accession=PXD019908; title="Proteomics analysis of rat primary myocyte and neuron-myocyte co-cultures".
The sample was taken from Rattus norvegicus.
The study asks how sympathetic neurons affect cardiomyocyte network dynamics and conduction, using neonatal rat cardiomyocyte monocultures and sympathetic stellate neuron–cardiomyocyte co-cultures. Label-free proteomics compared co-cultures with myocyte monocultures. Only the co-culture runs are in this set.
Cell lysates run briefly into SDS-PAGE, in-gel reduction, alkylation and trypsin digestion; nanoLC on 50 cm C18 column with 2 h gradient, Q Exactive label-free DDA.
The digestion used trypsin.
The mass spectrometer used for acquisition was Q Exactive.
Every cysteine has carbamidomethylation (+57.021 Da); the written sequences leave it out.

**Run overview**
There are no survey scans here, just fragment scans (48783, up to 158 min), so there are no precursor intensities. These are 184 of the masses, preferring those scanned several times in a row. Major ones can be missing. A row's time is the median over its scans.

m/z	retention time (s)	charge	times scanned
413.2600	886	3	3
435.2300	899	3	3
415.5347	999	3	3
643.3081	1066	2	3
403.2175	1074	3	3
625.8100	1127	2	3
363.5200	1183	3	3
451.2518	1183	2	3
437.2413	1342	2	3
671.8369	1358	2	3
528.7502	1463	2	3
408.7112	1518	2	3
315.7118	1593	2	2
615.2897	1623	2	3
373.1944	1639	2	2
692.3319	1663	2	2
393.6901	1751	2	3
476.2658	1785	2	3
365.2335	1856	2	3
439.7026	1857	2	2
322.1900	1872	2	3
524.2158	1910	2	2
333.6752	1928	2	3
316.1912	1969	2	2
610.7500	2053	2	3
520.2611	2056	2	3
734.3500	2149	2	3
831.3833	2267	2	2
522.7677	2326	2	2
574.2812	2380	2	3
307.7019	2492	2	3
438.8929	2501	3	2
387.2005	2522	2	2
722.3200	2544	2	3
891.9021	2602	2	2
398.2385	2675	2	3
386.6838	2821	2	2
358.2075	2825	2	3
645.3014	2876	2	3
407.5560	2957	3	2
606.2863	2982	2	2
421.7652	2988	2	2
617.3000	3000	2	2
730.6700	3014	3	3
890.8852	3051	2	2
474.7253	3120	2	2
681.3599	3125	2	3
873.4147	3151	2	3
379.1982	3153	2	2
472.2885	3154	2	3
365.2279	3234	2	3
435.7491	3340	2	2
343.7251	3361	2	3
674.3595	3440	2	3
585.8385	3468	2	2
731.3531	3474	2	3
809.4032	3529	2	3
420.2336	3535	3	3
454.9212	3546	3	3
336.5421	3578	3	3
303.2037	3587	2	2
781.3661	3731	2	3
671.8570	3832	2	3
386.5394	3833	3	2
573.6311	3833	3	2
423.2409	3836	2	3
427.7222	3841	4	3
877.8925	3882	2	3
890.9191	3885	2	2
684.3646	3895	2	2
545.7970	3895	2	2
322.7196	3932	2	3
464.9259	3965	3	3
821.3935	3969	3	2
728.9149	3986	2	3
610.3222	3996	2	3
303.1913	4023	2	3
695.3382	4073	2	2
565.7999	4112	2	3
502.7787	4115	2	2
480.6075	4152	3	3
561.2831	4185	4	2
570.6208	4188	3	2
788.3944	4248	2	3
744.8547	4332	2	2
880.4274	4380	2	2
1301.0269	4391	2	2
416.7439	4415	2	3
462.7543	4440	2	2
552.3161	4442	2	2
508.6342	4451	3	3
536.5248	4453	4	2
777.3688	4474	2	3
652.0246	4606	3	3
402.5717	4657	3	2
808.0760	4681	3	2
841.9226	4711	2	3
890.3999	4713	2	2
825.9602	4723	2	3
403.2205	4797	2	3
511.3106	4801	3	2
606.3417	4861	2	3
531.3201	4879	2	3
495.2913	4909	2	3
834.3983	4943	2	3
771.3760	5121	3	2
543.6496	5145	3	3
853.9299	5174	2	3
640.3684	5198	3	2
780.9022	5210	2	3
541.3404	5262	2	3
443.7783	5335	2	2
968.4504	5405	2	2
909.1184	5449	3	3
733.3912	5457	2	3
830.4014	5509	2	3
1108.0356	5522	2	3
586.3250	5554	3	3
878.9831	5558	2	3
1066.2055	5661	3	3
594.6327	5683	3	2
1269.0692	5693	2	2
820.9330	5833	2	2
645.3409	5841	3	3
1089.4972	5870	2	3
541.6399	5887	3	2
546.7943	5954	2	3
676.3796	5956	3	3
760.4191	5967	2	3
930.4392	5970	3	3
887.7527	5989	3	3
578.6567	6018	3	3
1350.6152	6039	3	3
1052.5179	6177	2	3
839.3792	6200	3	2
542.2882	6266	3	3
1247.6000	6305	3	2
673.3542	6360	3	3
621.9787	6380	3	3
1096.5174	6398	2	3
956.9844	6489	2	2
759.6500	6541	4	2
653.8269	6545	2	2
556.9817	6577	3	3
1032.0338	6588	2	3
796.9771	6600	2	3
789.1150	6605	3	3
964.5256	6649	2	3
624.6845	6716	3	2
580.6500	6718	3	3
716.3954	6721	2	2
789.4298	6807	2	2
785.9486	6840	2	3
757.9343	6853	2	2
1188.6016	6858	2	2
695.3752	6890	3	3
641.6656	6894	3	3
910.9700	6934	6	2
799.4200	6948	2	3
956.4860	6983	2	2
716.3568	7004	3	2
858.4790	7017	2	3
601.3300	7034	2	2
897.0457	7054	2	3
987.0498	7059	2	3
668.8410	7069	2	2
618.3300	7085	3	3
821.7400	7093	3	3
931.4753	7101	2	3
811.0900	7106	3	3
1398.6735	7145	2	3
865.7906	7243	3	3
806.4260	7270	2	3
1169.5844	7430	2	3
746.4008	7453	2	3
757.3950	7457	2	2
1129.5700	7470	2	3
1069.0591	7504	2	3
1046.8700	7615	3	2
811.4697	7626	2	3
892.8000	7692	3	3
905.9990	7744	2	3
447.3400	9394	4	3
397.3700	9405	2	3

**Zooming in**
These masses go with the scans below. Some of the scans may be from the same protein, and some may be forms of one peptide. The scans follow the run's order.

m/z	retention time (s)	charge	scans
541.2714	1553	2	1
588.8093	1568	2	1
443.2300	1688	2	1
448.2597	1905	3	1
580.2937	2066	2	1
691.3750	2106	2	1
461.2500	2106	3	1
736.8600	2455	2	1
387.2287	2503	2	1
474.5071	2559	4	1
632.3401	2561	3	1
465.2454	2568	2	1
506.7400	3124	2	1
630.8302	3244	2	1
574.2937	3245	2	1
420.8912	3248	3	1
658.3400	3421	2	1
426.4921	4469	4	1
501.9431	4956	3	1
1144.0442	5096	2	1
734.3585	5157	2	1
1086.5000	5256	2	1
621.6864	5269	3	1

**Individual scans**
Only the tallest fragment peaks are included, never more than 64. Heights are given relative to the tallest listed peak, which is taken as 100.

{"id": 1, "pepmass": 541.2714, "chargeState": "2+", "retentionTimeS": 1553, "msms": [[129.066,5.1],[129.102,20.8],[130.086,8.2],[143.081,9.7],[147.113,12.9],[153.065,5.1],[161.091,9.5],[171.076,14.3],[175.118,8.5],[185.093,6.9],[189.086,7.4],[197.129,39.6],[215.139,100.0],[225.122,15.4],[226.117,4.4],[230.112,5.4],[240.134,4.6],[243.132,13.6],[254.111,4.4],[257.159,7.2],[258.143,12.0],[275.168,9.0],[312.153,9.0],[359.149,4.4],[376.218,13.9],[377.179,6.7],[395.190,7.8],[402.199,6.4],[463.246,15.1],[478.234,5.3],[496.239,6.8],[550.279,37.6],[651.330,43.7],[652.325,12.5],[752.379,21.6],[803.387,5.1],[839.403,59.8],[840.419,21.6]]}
First choice: ELSTTSSTQK (99%)
Protein: Titin (Ttn, A0A8I5ZUN3)
Fragment matches: 129.102 (y1-H2O) | 130.086 (y1-NH3) | 147.113 (y1) | 161.091 (internal-ST-CO) | 171.076 (internal-ST-H2O) | 189.086 (internal-ST) | 215.139 (a2) | 225.122 (b2-H2O) | 230.112 (internal-TQ) | 243.132 (b2) | 257.159 (y2-H2O) | 258.143 (y2-NH3) | 275.168 (y2) | 312.153 (b3-H2O) | 376.218 (y3) | 463.246 (y4) | 550.279 (y5) | 651.330 (y6) | 752.379 (y7) | 839.403 (y8)

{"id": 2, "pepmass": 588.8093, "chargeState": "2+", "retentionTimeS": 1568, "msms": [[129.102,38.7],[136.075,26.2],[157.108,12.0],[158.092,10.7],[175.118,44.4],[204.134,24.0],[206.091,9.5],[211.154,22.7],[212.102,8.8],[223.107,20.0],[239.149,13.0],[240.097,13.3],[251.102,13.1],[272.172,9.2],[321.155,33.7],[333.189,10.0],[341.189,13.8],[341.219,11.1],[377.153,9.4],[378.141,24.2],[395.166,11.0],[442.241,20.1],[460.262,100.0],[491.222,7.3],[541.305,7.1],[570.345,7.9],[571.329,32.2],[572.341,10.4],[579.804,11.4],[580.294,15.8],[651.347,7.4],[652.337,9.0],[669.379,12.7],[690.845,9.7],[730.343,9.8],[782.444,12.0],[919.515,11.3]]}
First choice: QEHIQVTHGK (99%)
Protein: a variant or close relative of Titin (Ttn, A0A8I5ZUN3)
Fragment matches: 129.102 (y1-H2O) | 204.134 (y2) | 240.097 (b2-H2O) | 341.189 (y3) | 341.219 (internal-IQV) | 377.153 (b3-H2O) | 378.141 (b3-NH3) | 395.166 (b3) | 442.241 (y4) | 460.262 (y8^2) | 491.222 (b4-NH3) | 541.305 (y5) | 579.804 (precursor-H2O^2) | 580.294 (precursor-NH3^2) | 651.347 (y6-H2O) | 652.337 (y6-NH3) | 669.379 (y6) | 782.444 (y7) | 919.515 (y8)

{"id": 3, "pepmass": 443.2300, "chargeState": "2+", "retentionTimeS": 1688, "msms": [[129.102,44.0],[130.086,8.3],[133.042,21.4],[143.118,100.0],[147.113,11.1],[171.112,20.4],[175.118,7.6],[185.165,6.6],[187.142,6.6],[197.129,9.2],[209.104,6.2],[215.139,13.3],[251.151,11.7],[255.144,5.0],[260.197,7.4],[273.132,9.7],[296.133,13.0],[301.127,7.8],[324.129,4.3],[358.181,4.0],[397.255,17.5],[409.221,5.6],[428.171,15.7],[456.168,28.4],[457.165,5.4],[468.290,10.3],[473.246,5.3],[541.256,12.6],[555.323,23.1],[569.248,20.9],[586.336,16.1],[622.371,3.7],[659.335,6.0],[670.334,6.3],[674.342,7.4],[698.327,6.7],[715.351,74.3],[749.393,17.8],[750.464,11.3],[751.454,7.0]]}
First choice: AVCSAHLK (90%)
Protein: a variant or close relative of Titin (Ttn, A0A8I5ZUN3)
Fragment matches: 129.102 (y1-H2O) | 130.086 (y1-NH3) | 133.042 (immonium C(cam)) | 143.118 (a2) | 147.113 (y1) | 171.112 (b2) | 209.104 (internal-AH) | 251.151 (internal-HL) | 260.197 (y2) | 296.133 (internal-SAH) | 358.181 (y6^2) | 397.255 (y3) | 409.221 (internal-SAHL) | 456.168 (internal-CSAH) | 468.290 (y4) | 555.323 (y5) | 698.327 (y6-NH3) | 715.351 (y6)

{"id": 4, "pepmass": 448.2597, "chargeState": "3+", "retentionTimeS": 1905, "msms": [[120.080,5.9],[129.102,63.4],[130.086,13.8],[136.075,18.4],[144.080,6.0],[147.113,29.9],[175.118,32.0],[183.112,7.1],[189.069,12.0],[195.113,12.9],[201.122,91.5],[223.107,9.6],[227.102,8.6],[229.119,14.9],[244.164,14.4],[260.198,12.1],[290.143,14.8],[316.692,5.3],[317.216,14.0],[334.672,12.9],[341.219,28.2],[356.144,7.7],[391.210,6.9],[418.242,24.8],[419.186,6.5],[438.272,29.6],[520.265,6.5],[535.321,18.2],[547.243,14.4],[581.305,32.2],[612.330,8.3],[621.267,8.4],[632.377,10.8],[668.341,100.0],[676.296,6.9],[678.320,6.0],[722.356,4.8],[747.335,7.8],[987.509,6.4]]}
First choice: VKKPEEPPPPPK (99%)
Protein: a variant or close relative of Titin (Ttn, A0A8I5ZUN3)
Fragment matches: 129.102 (y1-H2O) | 130.086 (y1-NH3) | 147.113 (y1) | 244.164 (y2) | 316.692 (y6^2) | 341.219 (y3) | 356.144 (internal-PEE) | 438.272 (y4) | 535.321 (y5) | 632.377 (y6) | 987.509 (y9)

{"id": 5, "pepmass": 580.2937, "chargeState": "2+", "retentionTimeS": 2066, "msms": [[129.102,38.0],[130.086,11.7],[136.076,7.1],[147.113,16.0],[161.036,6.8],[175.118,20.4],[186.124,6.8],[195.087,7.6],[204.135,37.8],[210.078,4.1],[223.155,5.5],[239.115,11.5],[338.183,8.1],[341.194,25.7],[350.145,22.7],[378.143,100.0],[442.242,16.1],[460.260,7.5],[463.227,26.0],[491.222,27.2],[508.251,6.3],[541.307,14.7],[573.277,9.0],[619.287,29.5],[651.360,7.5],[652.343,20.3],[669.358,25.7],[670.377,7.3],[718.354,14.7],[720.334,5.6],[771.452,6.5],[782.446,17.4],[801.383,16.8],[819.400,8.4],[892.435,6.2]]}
Against scan 2, the neutral mass is about 17.03 Da lighter. Recurring here: scan 2's y2, y3, y4, y5, y7 and y8^2. Shifted by that mass: that scan's b3 to 378.143.
First choice: [-17.0265]-QEHIQVTHGK (99%)
Protein: a variant or close relative of Titin (Ttn, A0A8I5ZUN3)
Fragment matches: 129.102 (y1-H2O) | 130.086 (y1-NH3) | 147.113 (y1) | 186.124 (y2-H2O) | 195.087 (internal-HG) | 204.135 (y2) | 239.115 (internal-TH) | 338.183 (internal-VTH) | 341.194 (y3) | 350.145 (a3) | 378.143 (b3) | 442.242 (y4) | 460.260 (y8^2) | 463.227 (a4) | 491.222 (b4) | 508.251 (internal-EHIQ) | 541.307 (y5) | 619.287 (b5) | 651.360 (y6-H2O) | 652.343 (y6-NH3) | 718.354 (b6) | 782.446 (y7) | 801.383 (b7-H2O) | 819.400 (b7)

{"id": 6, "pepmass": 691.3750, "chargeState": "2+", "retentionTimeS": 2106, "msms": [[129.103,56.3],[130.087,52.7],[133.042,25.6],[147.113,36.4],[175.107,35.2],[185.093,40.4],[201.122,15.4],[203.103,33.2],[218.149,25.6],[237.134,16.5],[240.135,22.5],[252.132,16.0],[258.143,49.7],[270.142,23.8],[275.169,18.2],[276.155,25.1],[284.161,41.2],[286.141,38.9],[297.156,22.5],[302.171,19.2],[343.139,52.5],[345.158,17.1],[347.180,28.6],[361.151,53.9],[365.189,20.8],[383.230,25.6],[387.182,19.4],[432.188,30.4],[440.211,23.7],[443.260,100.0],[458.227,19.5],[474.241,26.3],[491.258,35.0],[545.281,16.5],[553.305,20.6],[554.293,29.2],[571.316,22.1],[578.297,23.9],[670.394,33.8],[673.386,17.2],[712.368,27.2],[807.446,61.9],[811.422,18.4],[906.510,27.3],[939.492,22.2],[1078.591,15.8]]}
First choice: TTTTAVHVQPAQK (99%)
Protein: Titin (Ttn, A0A8I5ZUN3)
Fragment matches: 129.103 (y1-H2O) | 130.087 (y1-NH3) | 147.113 (y1) | 175.107 (a2) | 185.093 (b2-H2O) | 203.103 (b2) | 237.134 (internal-VH) | 258.143 (y2-NH3) | 275.169 (y2) | 276.155 (a3) | 286.141 (b3-H2O) | 297.156 (internal-QPA) | 387.182 (b4-H2O) | 443.260 (y4) | 458.227 (b5-H2O) | 545.281 (b11-H2O^2) | 554.293 (b11^2) | 571.316 (y5) | 670.394 (y6) | 712.368 (b7) | 807.446 (y7) | 811.422 (b8) | 906.510 (y8) | 939.492 (b9) | 1078.591 (y10)

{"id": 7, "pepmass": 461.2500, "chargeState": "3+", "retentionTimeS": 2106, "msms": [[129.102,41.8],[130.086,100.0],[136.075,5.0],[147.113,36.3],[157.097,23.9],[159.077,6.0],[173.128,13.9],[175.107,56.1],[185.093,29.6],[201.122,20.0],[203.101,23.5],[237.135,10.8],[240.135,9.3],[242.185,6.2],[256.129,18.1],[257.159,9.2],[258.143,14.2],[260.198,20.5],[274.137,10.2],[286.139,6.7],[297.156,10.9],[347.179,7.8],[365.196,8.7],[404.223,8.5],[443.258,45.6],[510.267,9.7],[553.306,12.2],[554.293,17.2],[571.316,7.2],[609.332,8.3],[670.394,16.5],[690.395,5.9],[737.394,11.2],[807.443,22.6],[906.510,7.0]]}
Same neutral mass as scan 6, in a different charge state and at about the same time. Recurring here: scan 6's b2, b11^2, y1, y4, y5, y6, y7 and y8.
First choice: TTTTAVHVQPAQK (99%)
Protein: Titin (Ttn, A0A8I5ZUN3)
Fragment matches: 129.102 (y1-H2O) | 130.086 (y1-NH3) | 147.113 (y1) | 175.107 (a2) | 185.093 (b2-H2O) | 203.101 (b2) | 237.135 (internal-VH) | 256.129 (internal-TTA-H2O) | 257.159 (y2-H2O) | 258.143 (y2-NH3) | 274.137 (internal-TTA) | 286.139 (b3-H2O) | 297.156 (internal-QPA) | 404.223 (y7^2) | 443.258 (y4) | 510.267 (b10-NH3^2) | 554.293 (b11^2) | 571.316 (y5) | 670.394 (y6) | 807.443 (y7) | 906.510 (y8)

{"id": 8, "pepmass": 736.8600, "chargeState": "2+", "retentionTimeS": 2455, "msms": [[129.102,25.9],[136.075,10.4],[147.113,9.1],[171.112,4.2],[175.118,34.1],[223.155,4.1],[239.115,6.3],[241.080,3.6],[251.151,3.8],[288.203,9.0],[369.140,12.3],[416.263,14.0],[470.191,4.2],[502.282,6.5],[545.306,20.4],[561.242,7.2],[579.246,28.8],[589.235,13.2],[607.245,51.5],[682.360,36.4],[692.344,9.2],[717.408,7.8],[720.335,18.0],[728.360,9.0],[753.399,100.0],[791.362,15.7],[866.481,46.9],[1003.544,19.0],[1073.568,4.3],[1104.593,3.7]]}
First choice: [-17.0265]-QEQTHIAHEQIR (99%)
Protein: Titin (Ttn, A0A8I5ZUN3)
Fragment matches: 175.118 (y1) | 223.155 (internal-HI-CO) | 239.115 (internal-TH) | 241.080 (b2) | 251.151 (internal-HI) | 288.203 (y2) | 369.140 (b3) | 416.263 (y3) | 470.191 (b4) | 502.282 (y8^2) | 545.306 (y4) | 589.235 (b5-H2O) | 607.245 (b5) | 682.360 (y5) | 720.335 (b6) | 728.360 (precursor-NH3^2) | 753.399 (y6) | 791.362 (b7) | 866.481 (y7) | 1003.544 (y8) | 1104.593 (y9)

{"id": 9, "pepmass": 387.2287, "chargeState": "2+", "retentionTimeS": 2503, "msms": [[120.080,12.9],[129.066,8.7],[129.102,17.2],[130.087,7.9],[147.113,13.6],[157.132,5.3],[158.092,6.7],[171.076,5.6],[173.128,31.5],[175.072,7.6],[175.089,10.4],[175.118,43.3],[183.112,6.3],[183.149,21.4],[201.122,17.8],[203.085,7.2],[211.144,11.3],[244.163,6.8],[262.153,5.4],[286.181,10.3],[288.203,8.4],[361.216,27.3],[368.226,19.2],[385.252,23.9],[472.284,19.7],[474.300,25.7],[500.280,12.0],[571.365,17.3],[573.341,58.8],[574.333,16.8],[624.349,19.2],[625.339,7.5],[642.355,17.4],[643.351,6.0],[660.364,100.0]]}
First choice: ISTSPIR (99%)
Protein: a variant or close relative of Titin (Ttn, A0A8I5ZUN3)
Fragment matches: 158.092 (y1-NH3) | 173.128 (a2) | 175.118 (y1) | 183.112 (b2-H2O) | 183.149 (internal-PI-CO) | 201.122 (b2) | 211.144 (internal-PI) | 288.203 (y2) | 368.226 (y3-NH3) | 385.252 (y3) | 472.284 (y4) | 573.341 (y5) | 642.355 (y6-H2O) | 643.351 (y6-NH3) | 660.364 (y6)

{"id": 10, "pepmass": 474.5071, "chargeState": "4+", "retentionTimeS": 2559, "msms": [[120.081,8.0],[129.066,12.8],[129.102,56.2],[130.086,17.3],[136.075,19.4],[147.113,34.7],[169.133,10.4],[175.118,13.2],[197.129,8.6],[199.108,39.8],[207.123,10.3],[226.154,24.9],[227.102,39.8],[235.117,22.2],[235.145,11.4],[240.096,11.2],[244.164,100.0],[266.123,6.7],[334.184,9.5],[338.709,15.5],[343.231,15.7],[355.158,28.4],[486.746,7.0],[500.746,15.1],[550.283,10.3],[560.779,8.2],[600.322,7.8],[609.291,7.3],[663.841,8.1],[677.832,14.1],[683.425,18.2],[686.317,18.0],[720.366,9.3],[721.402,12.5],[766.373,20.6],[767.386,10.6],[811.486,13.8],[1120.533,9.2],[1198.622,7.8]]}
First choice: VPEQPQRPASEPHVVPK (90%)
Protein: Titin (Ttn, A0A8I5ZUN3)
Fragment matches: 129.102 (y1-H2O) | 130.086 (y1-NH3) | 147.113 (y1) | 169.133 (a2) | 197.129 (b2) | 226.154 (y2-H2O) | 244.164 (y2) | 338.709 (y6^2) | 343.231 (y3) | 355.158 (internal-PEQ) | 600.322 (y11-NH3^2) | 721.402 (y13^2)

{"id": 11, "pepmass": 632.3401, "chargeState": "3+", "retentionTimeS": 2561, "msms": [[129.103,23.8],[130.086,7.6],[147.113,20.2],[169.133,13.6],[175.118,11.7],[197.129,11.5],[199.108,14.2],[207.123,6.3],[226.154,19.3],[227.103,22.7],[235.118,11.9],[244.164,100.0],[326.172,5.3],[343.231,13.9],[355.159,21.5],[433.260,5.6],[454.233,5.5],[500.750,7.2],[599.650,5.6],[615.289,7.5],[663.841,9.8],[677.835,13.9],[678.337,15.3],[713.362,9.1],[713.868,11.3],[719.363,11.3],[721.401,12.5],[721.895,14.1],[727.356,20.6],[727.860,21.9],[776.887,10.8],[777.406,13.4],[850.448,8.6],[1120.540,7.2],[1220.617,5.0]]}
Same neutral mass as scan 10, at another charge and at about the same time. Recurring here: that scan's b2, y1, y2, y3 and y13^2.
First choice: VPEQPQRPASEPHVVPK (90%)
Protein: Titin (Ttn, A0A8I5ZUN3)
Fragment matches: 129.103 (y1-H2O) | 130.086 (y1-NH3) | 147.113 (y1) | 169.133 (a2) | 197.129 (b2) | 199.108 (internal-PE-CO) | 207.123 (internal-PH-CO) | 226.154 (y2-H2O) | 227.103 (internal-PE) | 235.118 (internal-PH) | 244.164 (y2) | 326.172 (b3) | 343.231 (y3) | 355.159 (internal-PEQ) | 454.233 (b4) | 721.401 (y13^2) | 727.356 (b13^2) | 727.860 (b13^2+i) | 776.887 (b14^2)

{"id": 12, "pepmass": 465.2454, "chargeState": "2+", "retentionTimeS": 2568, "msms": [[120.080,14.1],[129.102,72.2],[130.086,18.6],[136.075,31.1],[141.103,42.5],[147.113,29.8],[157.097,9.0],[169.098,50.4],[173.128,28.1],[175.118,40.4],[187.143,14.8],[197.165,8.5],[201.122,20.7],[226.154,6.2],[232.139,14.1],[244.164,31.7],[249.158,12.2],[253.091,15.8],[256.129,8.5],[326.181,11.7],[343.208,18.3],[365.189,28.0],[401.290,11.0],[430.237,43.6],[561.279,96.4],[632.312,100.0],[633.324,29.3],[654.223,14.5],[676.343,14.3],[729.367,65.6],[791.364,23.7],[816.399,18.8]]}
First choice: ISPAMSPAR (99%)
Protein: Titin (Ttn, A0A8I5ZUN3)
Fragment matches: 141.103 (internal-PA-CO) | 169.098 (internal-PA) | 173.128 (a2) | 175.118 (y1) | 201.122 (b2) | 256.129 (internal-SPA) | 326.181 (y3-NH3) | 343.208 (y3) | 365.189 (y7^2) | 430.237 (y4) | 561.279 (y5) | 632.312 (y6) | 729.367 (y7) | 816.399 (y8)

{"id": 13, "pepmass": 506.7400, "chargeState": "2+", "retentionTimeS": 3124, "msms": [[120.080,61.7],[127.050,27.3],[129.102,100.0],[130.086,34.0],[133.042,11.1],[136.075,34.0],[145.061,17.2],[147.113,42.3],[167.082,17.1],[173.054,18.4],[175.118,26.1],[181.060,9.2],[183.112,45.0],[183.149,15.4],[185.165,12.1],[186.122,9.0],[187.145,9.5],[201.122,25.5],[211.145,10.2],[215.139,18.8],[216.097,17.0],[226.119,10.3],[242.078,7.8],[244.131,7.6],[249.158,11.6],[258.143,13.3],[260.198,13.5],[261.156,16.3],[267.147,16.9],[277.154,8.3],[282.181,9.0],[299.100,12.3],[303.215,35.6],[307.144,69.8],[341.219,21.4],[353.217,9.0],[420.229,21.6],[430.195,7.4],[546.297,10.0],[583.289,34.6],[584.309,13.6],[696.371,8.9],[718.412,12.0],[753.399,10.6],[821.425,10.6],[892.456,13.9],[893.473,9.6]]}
First choice: GDSGLYICK (99%)
Protein: a variant or close relative of Titin (Ttn, A0A8I5ZUN3)
Fragment matches: 129.102 (y1-H2O) | 130.086 (y1-NH3) | 133.042 (immonium C(cam)) | 136.075 (immonium Y) | 145.061 (a2) | 147.113 (y1) | 173.054 (b2) | 242.078 (b3-H2O) | 258.143 (internal-SGL) | 299.100 (b4-H2O) | 307.144 (y2) | 420.229 (y3) | 430.195 (b5) | 583.289 (y4) | 696.371 (y5) | 753.399 (y6)

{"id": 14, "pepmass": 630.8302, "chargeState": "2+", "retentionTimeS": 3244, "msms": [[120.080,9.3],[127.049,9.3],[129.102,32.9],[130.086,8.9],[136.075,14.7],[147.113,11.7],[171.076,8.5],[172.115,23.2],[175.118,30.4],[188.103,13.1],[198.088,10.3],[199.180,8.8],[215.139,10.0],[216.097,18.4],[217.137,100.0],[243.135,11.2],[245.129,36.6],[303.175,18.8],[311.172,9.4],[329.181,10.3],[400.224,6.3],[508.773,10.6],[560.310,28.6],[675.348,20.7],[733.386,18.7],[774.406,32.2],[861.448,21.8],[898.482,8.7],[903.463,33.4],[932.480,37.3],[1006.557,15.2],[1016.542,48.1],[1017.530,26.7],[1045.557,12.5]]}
First choice: MILEVDKEQR (98%)
Protein: a variant or close relative of Titin (Ttn, A0A8I5ZUN3)
Fragment matches: 175.118 (y1) | 215.139 (internal-LE-CO) | 217.137 (a2) | 243.135 (internal-LE) | 245.129 (b2) | 303.175 (y2) | 508.773 (y8^2) | 560.310 (y4) | 675.348 (y5) | 774.406 (y6) | 903.463 (y7) | 1016.542 (y8)

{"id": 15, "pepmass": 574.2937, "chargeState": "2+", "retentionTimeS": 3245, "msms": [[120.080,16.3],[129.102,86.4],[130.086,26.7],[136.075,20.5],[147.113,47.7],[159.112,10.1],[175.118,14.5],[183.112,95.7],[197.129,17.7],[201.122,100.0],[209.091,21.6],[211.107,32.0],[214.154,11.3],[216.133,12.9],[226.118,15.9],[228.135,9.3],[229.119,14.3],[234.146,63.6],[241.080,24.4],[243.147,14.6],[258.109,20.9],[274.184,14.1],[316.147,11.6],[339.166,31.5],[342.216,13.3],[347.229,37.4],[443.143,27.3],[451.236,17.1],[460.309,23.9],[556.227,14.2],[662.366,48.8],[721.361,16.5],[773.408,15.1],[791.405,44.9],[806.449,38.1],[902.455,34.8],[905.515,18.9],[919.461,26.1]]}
First choice: EVQESDLLSK (99%)
Protein: a variant or close relative of Titin (Ttn, A0A8I5ZUN3)
Fragment matches: 129.102 (y1-H2O) | 130.086 (y1-NH3) | 147.113 (y1) | 201.122 (a2) | 211.107 (b2-H2O) | 216.133 (y2-H2O) | 228.135 (internal-VQ) | 229.119 (b2) | 234.146 (y2) | 258.109 (internal-QE) | 316.147 (internal-SDL) | 339.166 (b3-H2O) | 347.229 (y3) | 451.236 (y8-H2O^2) | 460.309 (y4) | 556.227 (b5-NH3) | 662.366 (y6) | 773.408 (y7-H2O) | 791.405 (y7) | 902.455 (y8-NH3) | 919.461 (y8)

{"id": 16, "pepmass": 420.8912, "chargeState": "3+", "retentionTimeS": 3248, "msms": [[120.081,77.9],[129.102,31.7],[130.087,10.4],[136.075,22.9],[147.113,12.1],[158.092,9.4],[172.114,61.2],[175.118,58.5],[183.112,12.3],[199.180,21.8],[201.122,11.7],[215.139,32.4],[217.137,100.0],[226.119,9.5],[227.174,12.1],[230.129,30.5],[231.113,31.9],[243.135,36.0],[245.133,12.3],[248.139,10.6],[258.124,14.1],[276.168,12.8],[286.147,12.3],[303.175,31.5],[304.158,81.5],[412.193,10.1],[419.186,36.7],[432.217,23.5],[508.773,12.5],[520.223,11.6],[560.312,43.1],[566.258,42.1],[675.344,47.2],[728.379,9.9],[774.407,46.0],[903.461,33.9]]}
Same neutral mass as scan 14, in a different charge state and at about the same time. Shared peaks include that scan's b2, y1, y2, y4, y5, y6, y7 and y8^2.
First choice: MILEVDKEQR (99%)
Protein: a variant or close relative of Titin (Ttn, A0A8I5ZUN3)
Fragment matches: 158.092 (y1-NH3) | 175.118 (y1) | 199.180 (internal-IL-CO) | 215.139 (internal-LE-CO) | 217.137 (a2) | 227.174 (internal-IL) | 243.135 (internal-LE) | 245.133 (b2) | 286.147 (y2-NH3) | 303.175 (y2) | 432.217 (y3) | 508.773 (y8^2) | 560.312 (y4) | 675.344 (y5) | 774.407 (y6) | 903.461 (y7)

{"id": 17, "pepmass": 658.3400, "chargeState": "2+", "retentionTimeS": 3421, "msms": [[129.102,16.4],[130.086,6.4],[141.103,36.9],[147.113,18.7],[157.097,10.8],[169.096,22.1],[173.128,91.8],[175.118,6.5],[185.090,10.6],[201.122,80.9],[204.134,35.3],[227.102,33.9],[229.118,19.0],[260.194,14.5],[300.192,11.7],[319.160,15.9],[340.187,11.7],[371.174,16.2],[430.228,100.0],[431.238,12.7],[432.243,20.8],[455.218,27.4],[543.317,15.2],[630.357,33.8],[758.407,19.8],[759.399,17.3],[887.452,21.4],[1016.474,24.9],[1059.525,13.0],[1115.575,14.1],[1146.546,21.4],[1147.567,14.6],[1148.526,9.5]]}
First choice: SLVEESQLPEGK (99%)
Protein: Titin (Ttn, A0A8I5ZUN3)
Fragment matches: 129.102 (y1-H2O) | 130.086 (y1-NH3) | 147.113 (y1) | 173.128 (a2) | 201.122 (b2) | 204.134 (y2) | 227.102 (internal-PE) | 229.118 (internal-VE) | 300.192 (b3) | 340.187 (internal-LPE) | 430.228 (y4) | 543.317 (y5) | 758.407 (y7) | 887.452 (y8) | 1016.474 (y9) | 1115.575 (y10)

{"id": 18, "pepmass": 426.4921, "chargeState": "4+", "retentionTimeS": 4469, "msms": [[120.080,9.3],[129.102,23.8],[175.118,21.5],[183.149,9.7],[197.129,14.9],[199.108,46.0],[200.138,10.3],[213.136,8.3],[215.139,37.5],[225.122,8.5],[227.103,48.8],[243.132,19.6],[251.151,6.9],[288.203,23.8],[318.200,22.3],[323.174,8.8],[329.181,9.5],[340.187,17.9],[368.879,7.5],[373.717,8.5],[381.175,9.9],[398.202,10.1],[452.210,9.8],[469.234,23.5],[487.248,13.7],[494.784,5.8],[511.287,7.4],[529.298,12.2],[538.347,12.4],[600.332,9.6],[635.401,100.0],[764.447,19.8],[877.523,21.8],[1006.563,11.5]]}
First choice: AKEISAPELEPLHLR (99%)
Protein: Titin (Ttn, A0A8I5ZUN3)
Fragment matches: 175.118 (y1) | 199.108 (internal-PE-CO) | 200.138 (b2) | 213.136 (y3^2) | 215.139 (internal-EI-CO) | 225.122 (internal-EI-H2O) | 227.103 (internal-PE) | 243.132 (internal-EI) | 251.151 (internal-LH) | 288.203 (y2) | 318.200 (y5^2) | 329.181 (b3) | 340.187 (b7-H2O^2) | 373.717 (y6-H2O^2) | 494.784 (y8-H2O^2) | 511.287 (b5-H2O) | 529.298 (b5) | 538.347 (y4) | 600.332 (b6) | 635.401 (y5) | 764.447 (y6) | 877.523 (y7) | 1006.563 (y8)

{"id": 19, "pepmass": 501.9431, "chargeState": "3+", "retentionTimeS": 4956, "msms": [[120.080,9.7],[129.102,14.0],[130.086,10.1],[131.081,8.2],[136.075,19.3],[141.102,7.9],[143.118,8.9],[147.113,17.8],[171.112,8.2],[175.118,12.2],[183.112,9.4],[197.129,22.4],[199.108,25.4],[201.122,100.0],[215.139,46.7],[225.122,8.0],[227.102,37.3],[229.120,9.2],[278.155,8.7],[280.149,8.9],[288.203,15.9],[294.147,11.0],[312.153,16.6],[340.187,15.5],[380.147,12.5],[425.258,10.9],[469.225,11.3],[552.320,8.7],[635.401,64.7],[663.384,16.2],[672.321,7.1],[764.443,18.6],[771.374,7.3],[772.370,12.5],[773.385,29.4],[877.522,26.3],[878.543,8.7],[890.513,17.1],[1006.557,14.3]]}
Against scan 18, the neutral mass is about 199.13 Da lighter. Shared peaks include scan 18's y1, y2, y5, y6, y7 and y8.
First choice: EISAPELEPLHLR (99%)
Protein: Titin (Ttn, A0A8I5ZUN3)
Fragment matches: 175.118 (y1) | 215.139 (a2) | 225.122 (b2-H2O) | 288.203 (y2) | 312.153 (b3-H2O) | 340.187 (internal-PEL) | 425.258 (y3) | 552.320 (y9^2) | 635.401 (y5) | 764.443 (y6) | 877.522 (y7) | 1006.557 (y8)

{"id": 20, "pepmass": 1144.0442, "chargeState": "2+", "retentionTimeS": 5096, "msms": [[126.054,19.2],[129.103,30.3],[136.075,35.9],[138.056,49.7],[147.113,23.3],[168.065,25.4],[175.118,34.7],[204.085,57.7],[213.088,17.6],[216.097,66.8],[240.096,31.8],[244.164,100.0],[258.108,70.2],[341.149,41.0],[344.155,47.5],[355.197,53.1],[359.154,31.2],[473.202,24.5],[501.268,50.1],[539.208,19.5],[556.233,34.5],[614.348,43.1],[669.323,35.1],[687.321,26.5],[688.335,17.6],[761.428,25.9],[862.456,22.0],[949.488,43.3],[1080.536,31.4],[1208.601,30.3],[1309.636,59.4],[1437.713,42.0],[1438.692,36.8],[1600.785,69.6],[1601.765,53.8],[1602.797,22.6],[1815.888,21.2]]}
First choice: SQQETLYQTQMSTFIQEPK (99%)
Protein: Titin (Ttn, A0A8I5ZUN3)
Fragment matches: 129.103 (y1-H2O) | 136.075 (immonium Y) | 147.113 (y1) | 216.097 (b2) | 240.096 (internal-QE-H2O) | 244.164 (y2) | 258.108 (internal-QE) | 344.155 (b3) | 355.197 (y3-H2O) | 359.154 (internal-QET) | 473.202 (b4) | 501.268 (y4) | 556.233 (b5-H2O) | 614.348 (y5) | 669.323 (b6-H2O) | 687.321 (b6) | 761.428 (y6) | 862.456 (y7) | 949.488 (y8) | 1080.536 (y9) | 1208.601 (y10) | 1309.636 (y11) | 1437.713 (y12) | 1600.785 (y13)

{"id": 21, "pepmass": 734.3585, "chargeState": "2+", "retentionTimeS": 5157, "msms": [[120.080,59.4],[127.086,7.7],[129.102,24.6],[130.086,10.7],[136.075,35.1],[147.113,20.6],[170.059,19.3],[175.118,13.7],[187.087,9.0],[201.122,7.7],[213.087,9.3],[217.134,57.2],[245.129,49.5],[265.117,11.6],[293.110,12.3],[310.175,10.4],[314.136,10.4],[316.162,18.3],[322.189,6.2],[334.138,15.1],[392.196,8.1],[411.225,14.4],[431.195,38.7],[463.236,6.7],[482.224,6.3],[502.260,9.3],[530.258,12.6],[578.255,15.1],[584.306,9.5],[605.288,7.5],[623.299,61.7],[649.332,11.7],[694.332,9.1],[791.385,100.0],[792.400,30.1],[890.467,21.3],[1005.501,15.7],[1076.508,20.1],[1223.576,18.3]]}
First choice: FPFADVPAPDTYK (99%)
Protein: Titin (Ttn, A0A8I5ZUN3)
Fragment matches: 120.080 (immonium F) | 129.102 (y1-H2O) | 130.086 (y1-NH3) | 136.075 (immonium Y) | 147.113 (y1) | 213.087 (internal-PD) | 217.134 (a2) | 245.129 (b2) | 265.117 (internal-TY) | 310.175 (y2) | 314.136 (internal-PDT) | 316.162 (internal-PFA) | 334.138 (internal-FAD) | 392.196 (b3) | 411.225 (y3) | 431.195 (internal-PFAD) | 463.236 (b4) | 482.224 (internal-PAPDT) | 530.258 (y10-NH3^2) | 578.255 (b5) | 605.288 (y5-H2O) | 623.299 (y5) | 694.332 (y6) | 791.385 (y7) | 890.467 (y8) | 1005.501 (y9) | 1076.508 (y10) | 1223.576 (y11)

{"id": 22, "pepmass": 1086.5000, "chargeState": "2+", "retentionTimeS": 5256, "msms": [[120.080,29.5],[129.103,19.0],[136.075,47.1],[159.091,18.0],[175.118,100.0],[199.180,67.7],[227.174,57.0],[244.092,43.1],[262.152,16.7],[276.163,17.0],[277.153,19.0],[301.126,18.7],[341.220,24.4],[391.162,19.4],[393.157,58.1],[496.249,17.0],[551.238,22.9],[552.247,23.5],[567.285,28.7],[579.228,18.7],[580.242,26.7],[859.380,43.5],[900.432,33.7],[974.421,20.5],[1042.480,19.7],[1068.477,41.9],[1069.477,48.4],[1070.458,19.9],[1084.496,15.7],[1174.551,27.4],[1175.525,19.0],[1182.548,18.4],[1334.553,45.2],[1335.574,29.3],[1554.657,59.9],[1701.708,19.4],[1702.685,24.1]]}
First choice: LINEFGYCSLDYEAAYSR selected as M+1 (98%)
Protein: Titin (Ttn, A0A8I5ZUN3)
Fragment matches: 120.080 (immonium F) | 136.075 (immonium Y) | 175.118 (y1) | 199.180 (a2) | 227.174 (b2) | 244.092 (internal-NE) | 262.152 (y2) | 341.220 (b3) | 391.162 (internal-NEF) | 496.249 (y4) | 567.285 (y5) | 859.380 (y7) | 974.421 (y8) | 1069.477 (y9-H2O) | 1070.458 (y9-NH3) | 1084.496 (b9) | 1174.551 (y10) | 1334.553 (y11) | 1554.657 (y13) | 1701.708 (y14)

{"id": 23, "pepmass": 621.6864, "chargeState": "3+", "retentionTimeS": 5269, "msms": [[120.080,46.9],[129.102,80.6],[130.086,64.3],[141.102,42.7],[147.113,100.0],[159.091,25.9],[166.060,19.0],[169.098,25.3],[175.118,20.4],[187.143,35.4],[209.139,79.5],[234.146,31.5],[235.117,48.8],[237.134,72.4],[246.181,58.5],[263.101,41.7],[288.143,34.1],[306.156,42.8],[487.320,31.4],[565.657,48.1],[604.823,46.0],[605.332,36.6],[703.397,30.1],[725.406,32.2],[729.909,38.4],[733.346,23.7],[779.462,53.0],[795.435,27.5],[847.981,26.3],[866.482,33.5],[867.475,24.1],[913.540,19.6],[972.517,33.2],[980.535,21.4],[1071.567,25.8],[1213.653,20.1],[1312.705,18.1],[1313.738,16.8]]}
First choice: APHVEFLRPLTDLQVK (99%)
Protein: a variant or close relative of Titin (Ttn, A0A8I5ZUN3)
Fragment matches: 120.080 (immonium F) | 129.102 (y1-H2O) | 130.086 (y1-NH3) | 141.102 (a2) | 147.113 (y1) | 169.098 (b2) | 209.139 (internal-HV-CO) | 235.117 (internal-PH) | 237.134 (internal-HV) | 246.181 (y2) | 288.143 (b3-H2O) | 306.156 (b3) | 487.320 (y4) | 565.657 (y14^3) | 703.397 (y6) | 729.909 (y12^2) | 779.462 (y13^2) | 847.981 (y14^2) | 913.540 (y8)

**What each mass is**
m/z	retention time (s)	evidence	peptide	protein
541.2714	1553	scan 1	ELSTTSSTQK	Ttn
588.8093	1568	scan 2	QEHIQVTHGK	a variant or close relative of Ttn
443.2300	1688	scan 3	AVCSAHLK	a variant or close relative of Ttn
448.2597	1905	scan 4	VKKPEEPPPPPK	a variant or close relative of Ttn
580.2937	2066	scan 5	[-17.0265]-QEHIQVTHGK	a variant or close relative of Ttn
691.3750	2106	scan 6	TTTTAVHVQPAQK	Ttn
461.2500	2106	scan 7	TTTTAVHVQPAQK	Ttn
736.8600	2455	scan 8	[-17.0265]-QEQTHIAHEQIR	Ttn
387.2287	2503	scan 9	ISTSPIR	a variant or close relative of Ttn
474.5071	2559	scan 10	VPEQPQRPASEPHVVPK	Ttn
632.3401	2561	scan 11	VPEQPQRPASEPHVVPK	Ttn
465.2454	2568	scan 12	ISPAMSPAR	Ttn
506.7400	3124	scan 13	GDSGLYICK	a variant or close relative of Ttn
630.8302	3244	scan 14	MILEVDKEQR	a variant or close relative of Ttn
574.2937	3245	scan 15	EVQESDLLSK	a variant or close relative of Ttn
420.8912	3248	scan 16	MILEVDKEQR	a variant or close relative of Ttn
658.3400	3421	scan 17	SLVEESQLPEGK	Ttn
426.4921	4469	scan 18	AKEISAPELEPLHLR	Ttn
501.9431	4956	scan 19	EISAPELEPLHLR	Ttn
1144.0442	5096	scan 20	SQQETLYQTQMSTFIQEPK	Ttn
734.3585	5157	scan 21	FPFADVPAPDTYK	Ttn
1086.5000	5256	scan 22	LINEFGYCSLDYEAAYSR selected as M+1	Ttn
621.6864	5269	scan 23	APHVEFLRPLTDLQVK	a variant or close relative of Ttn

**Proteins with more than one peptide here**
- Scans 1, 2, 3, 4, 5, 6, 7, 8, 9, 10, 11, 12, 13, 14, 15, 16, 17, 18, 19, 20, 21, 22 and 23: 19 peptides of Titin (Ttn, A0A8I5ZUN3) or of its close relatives.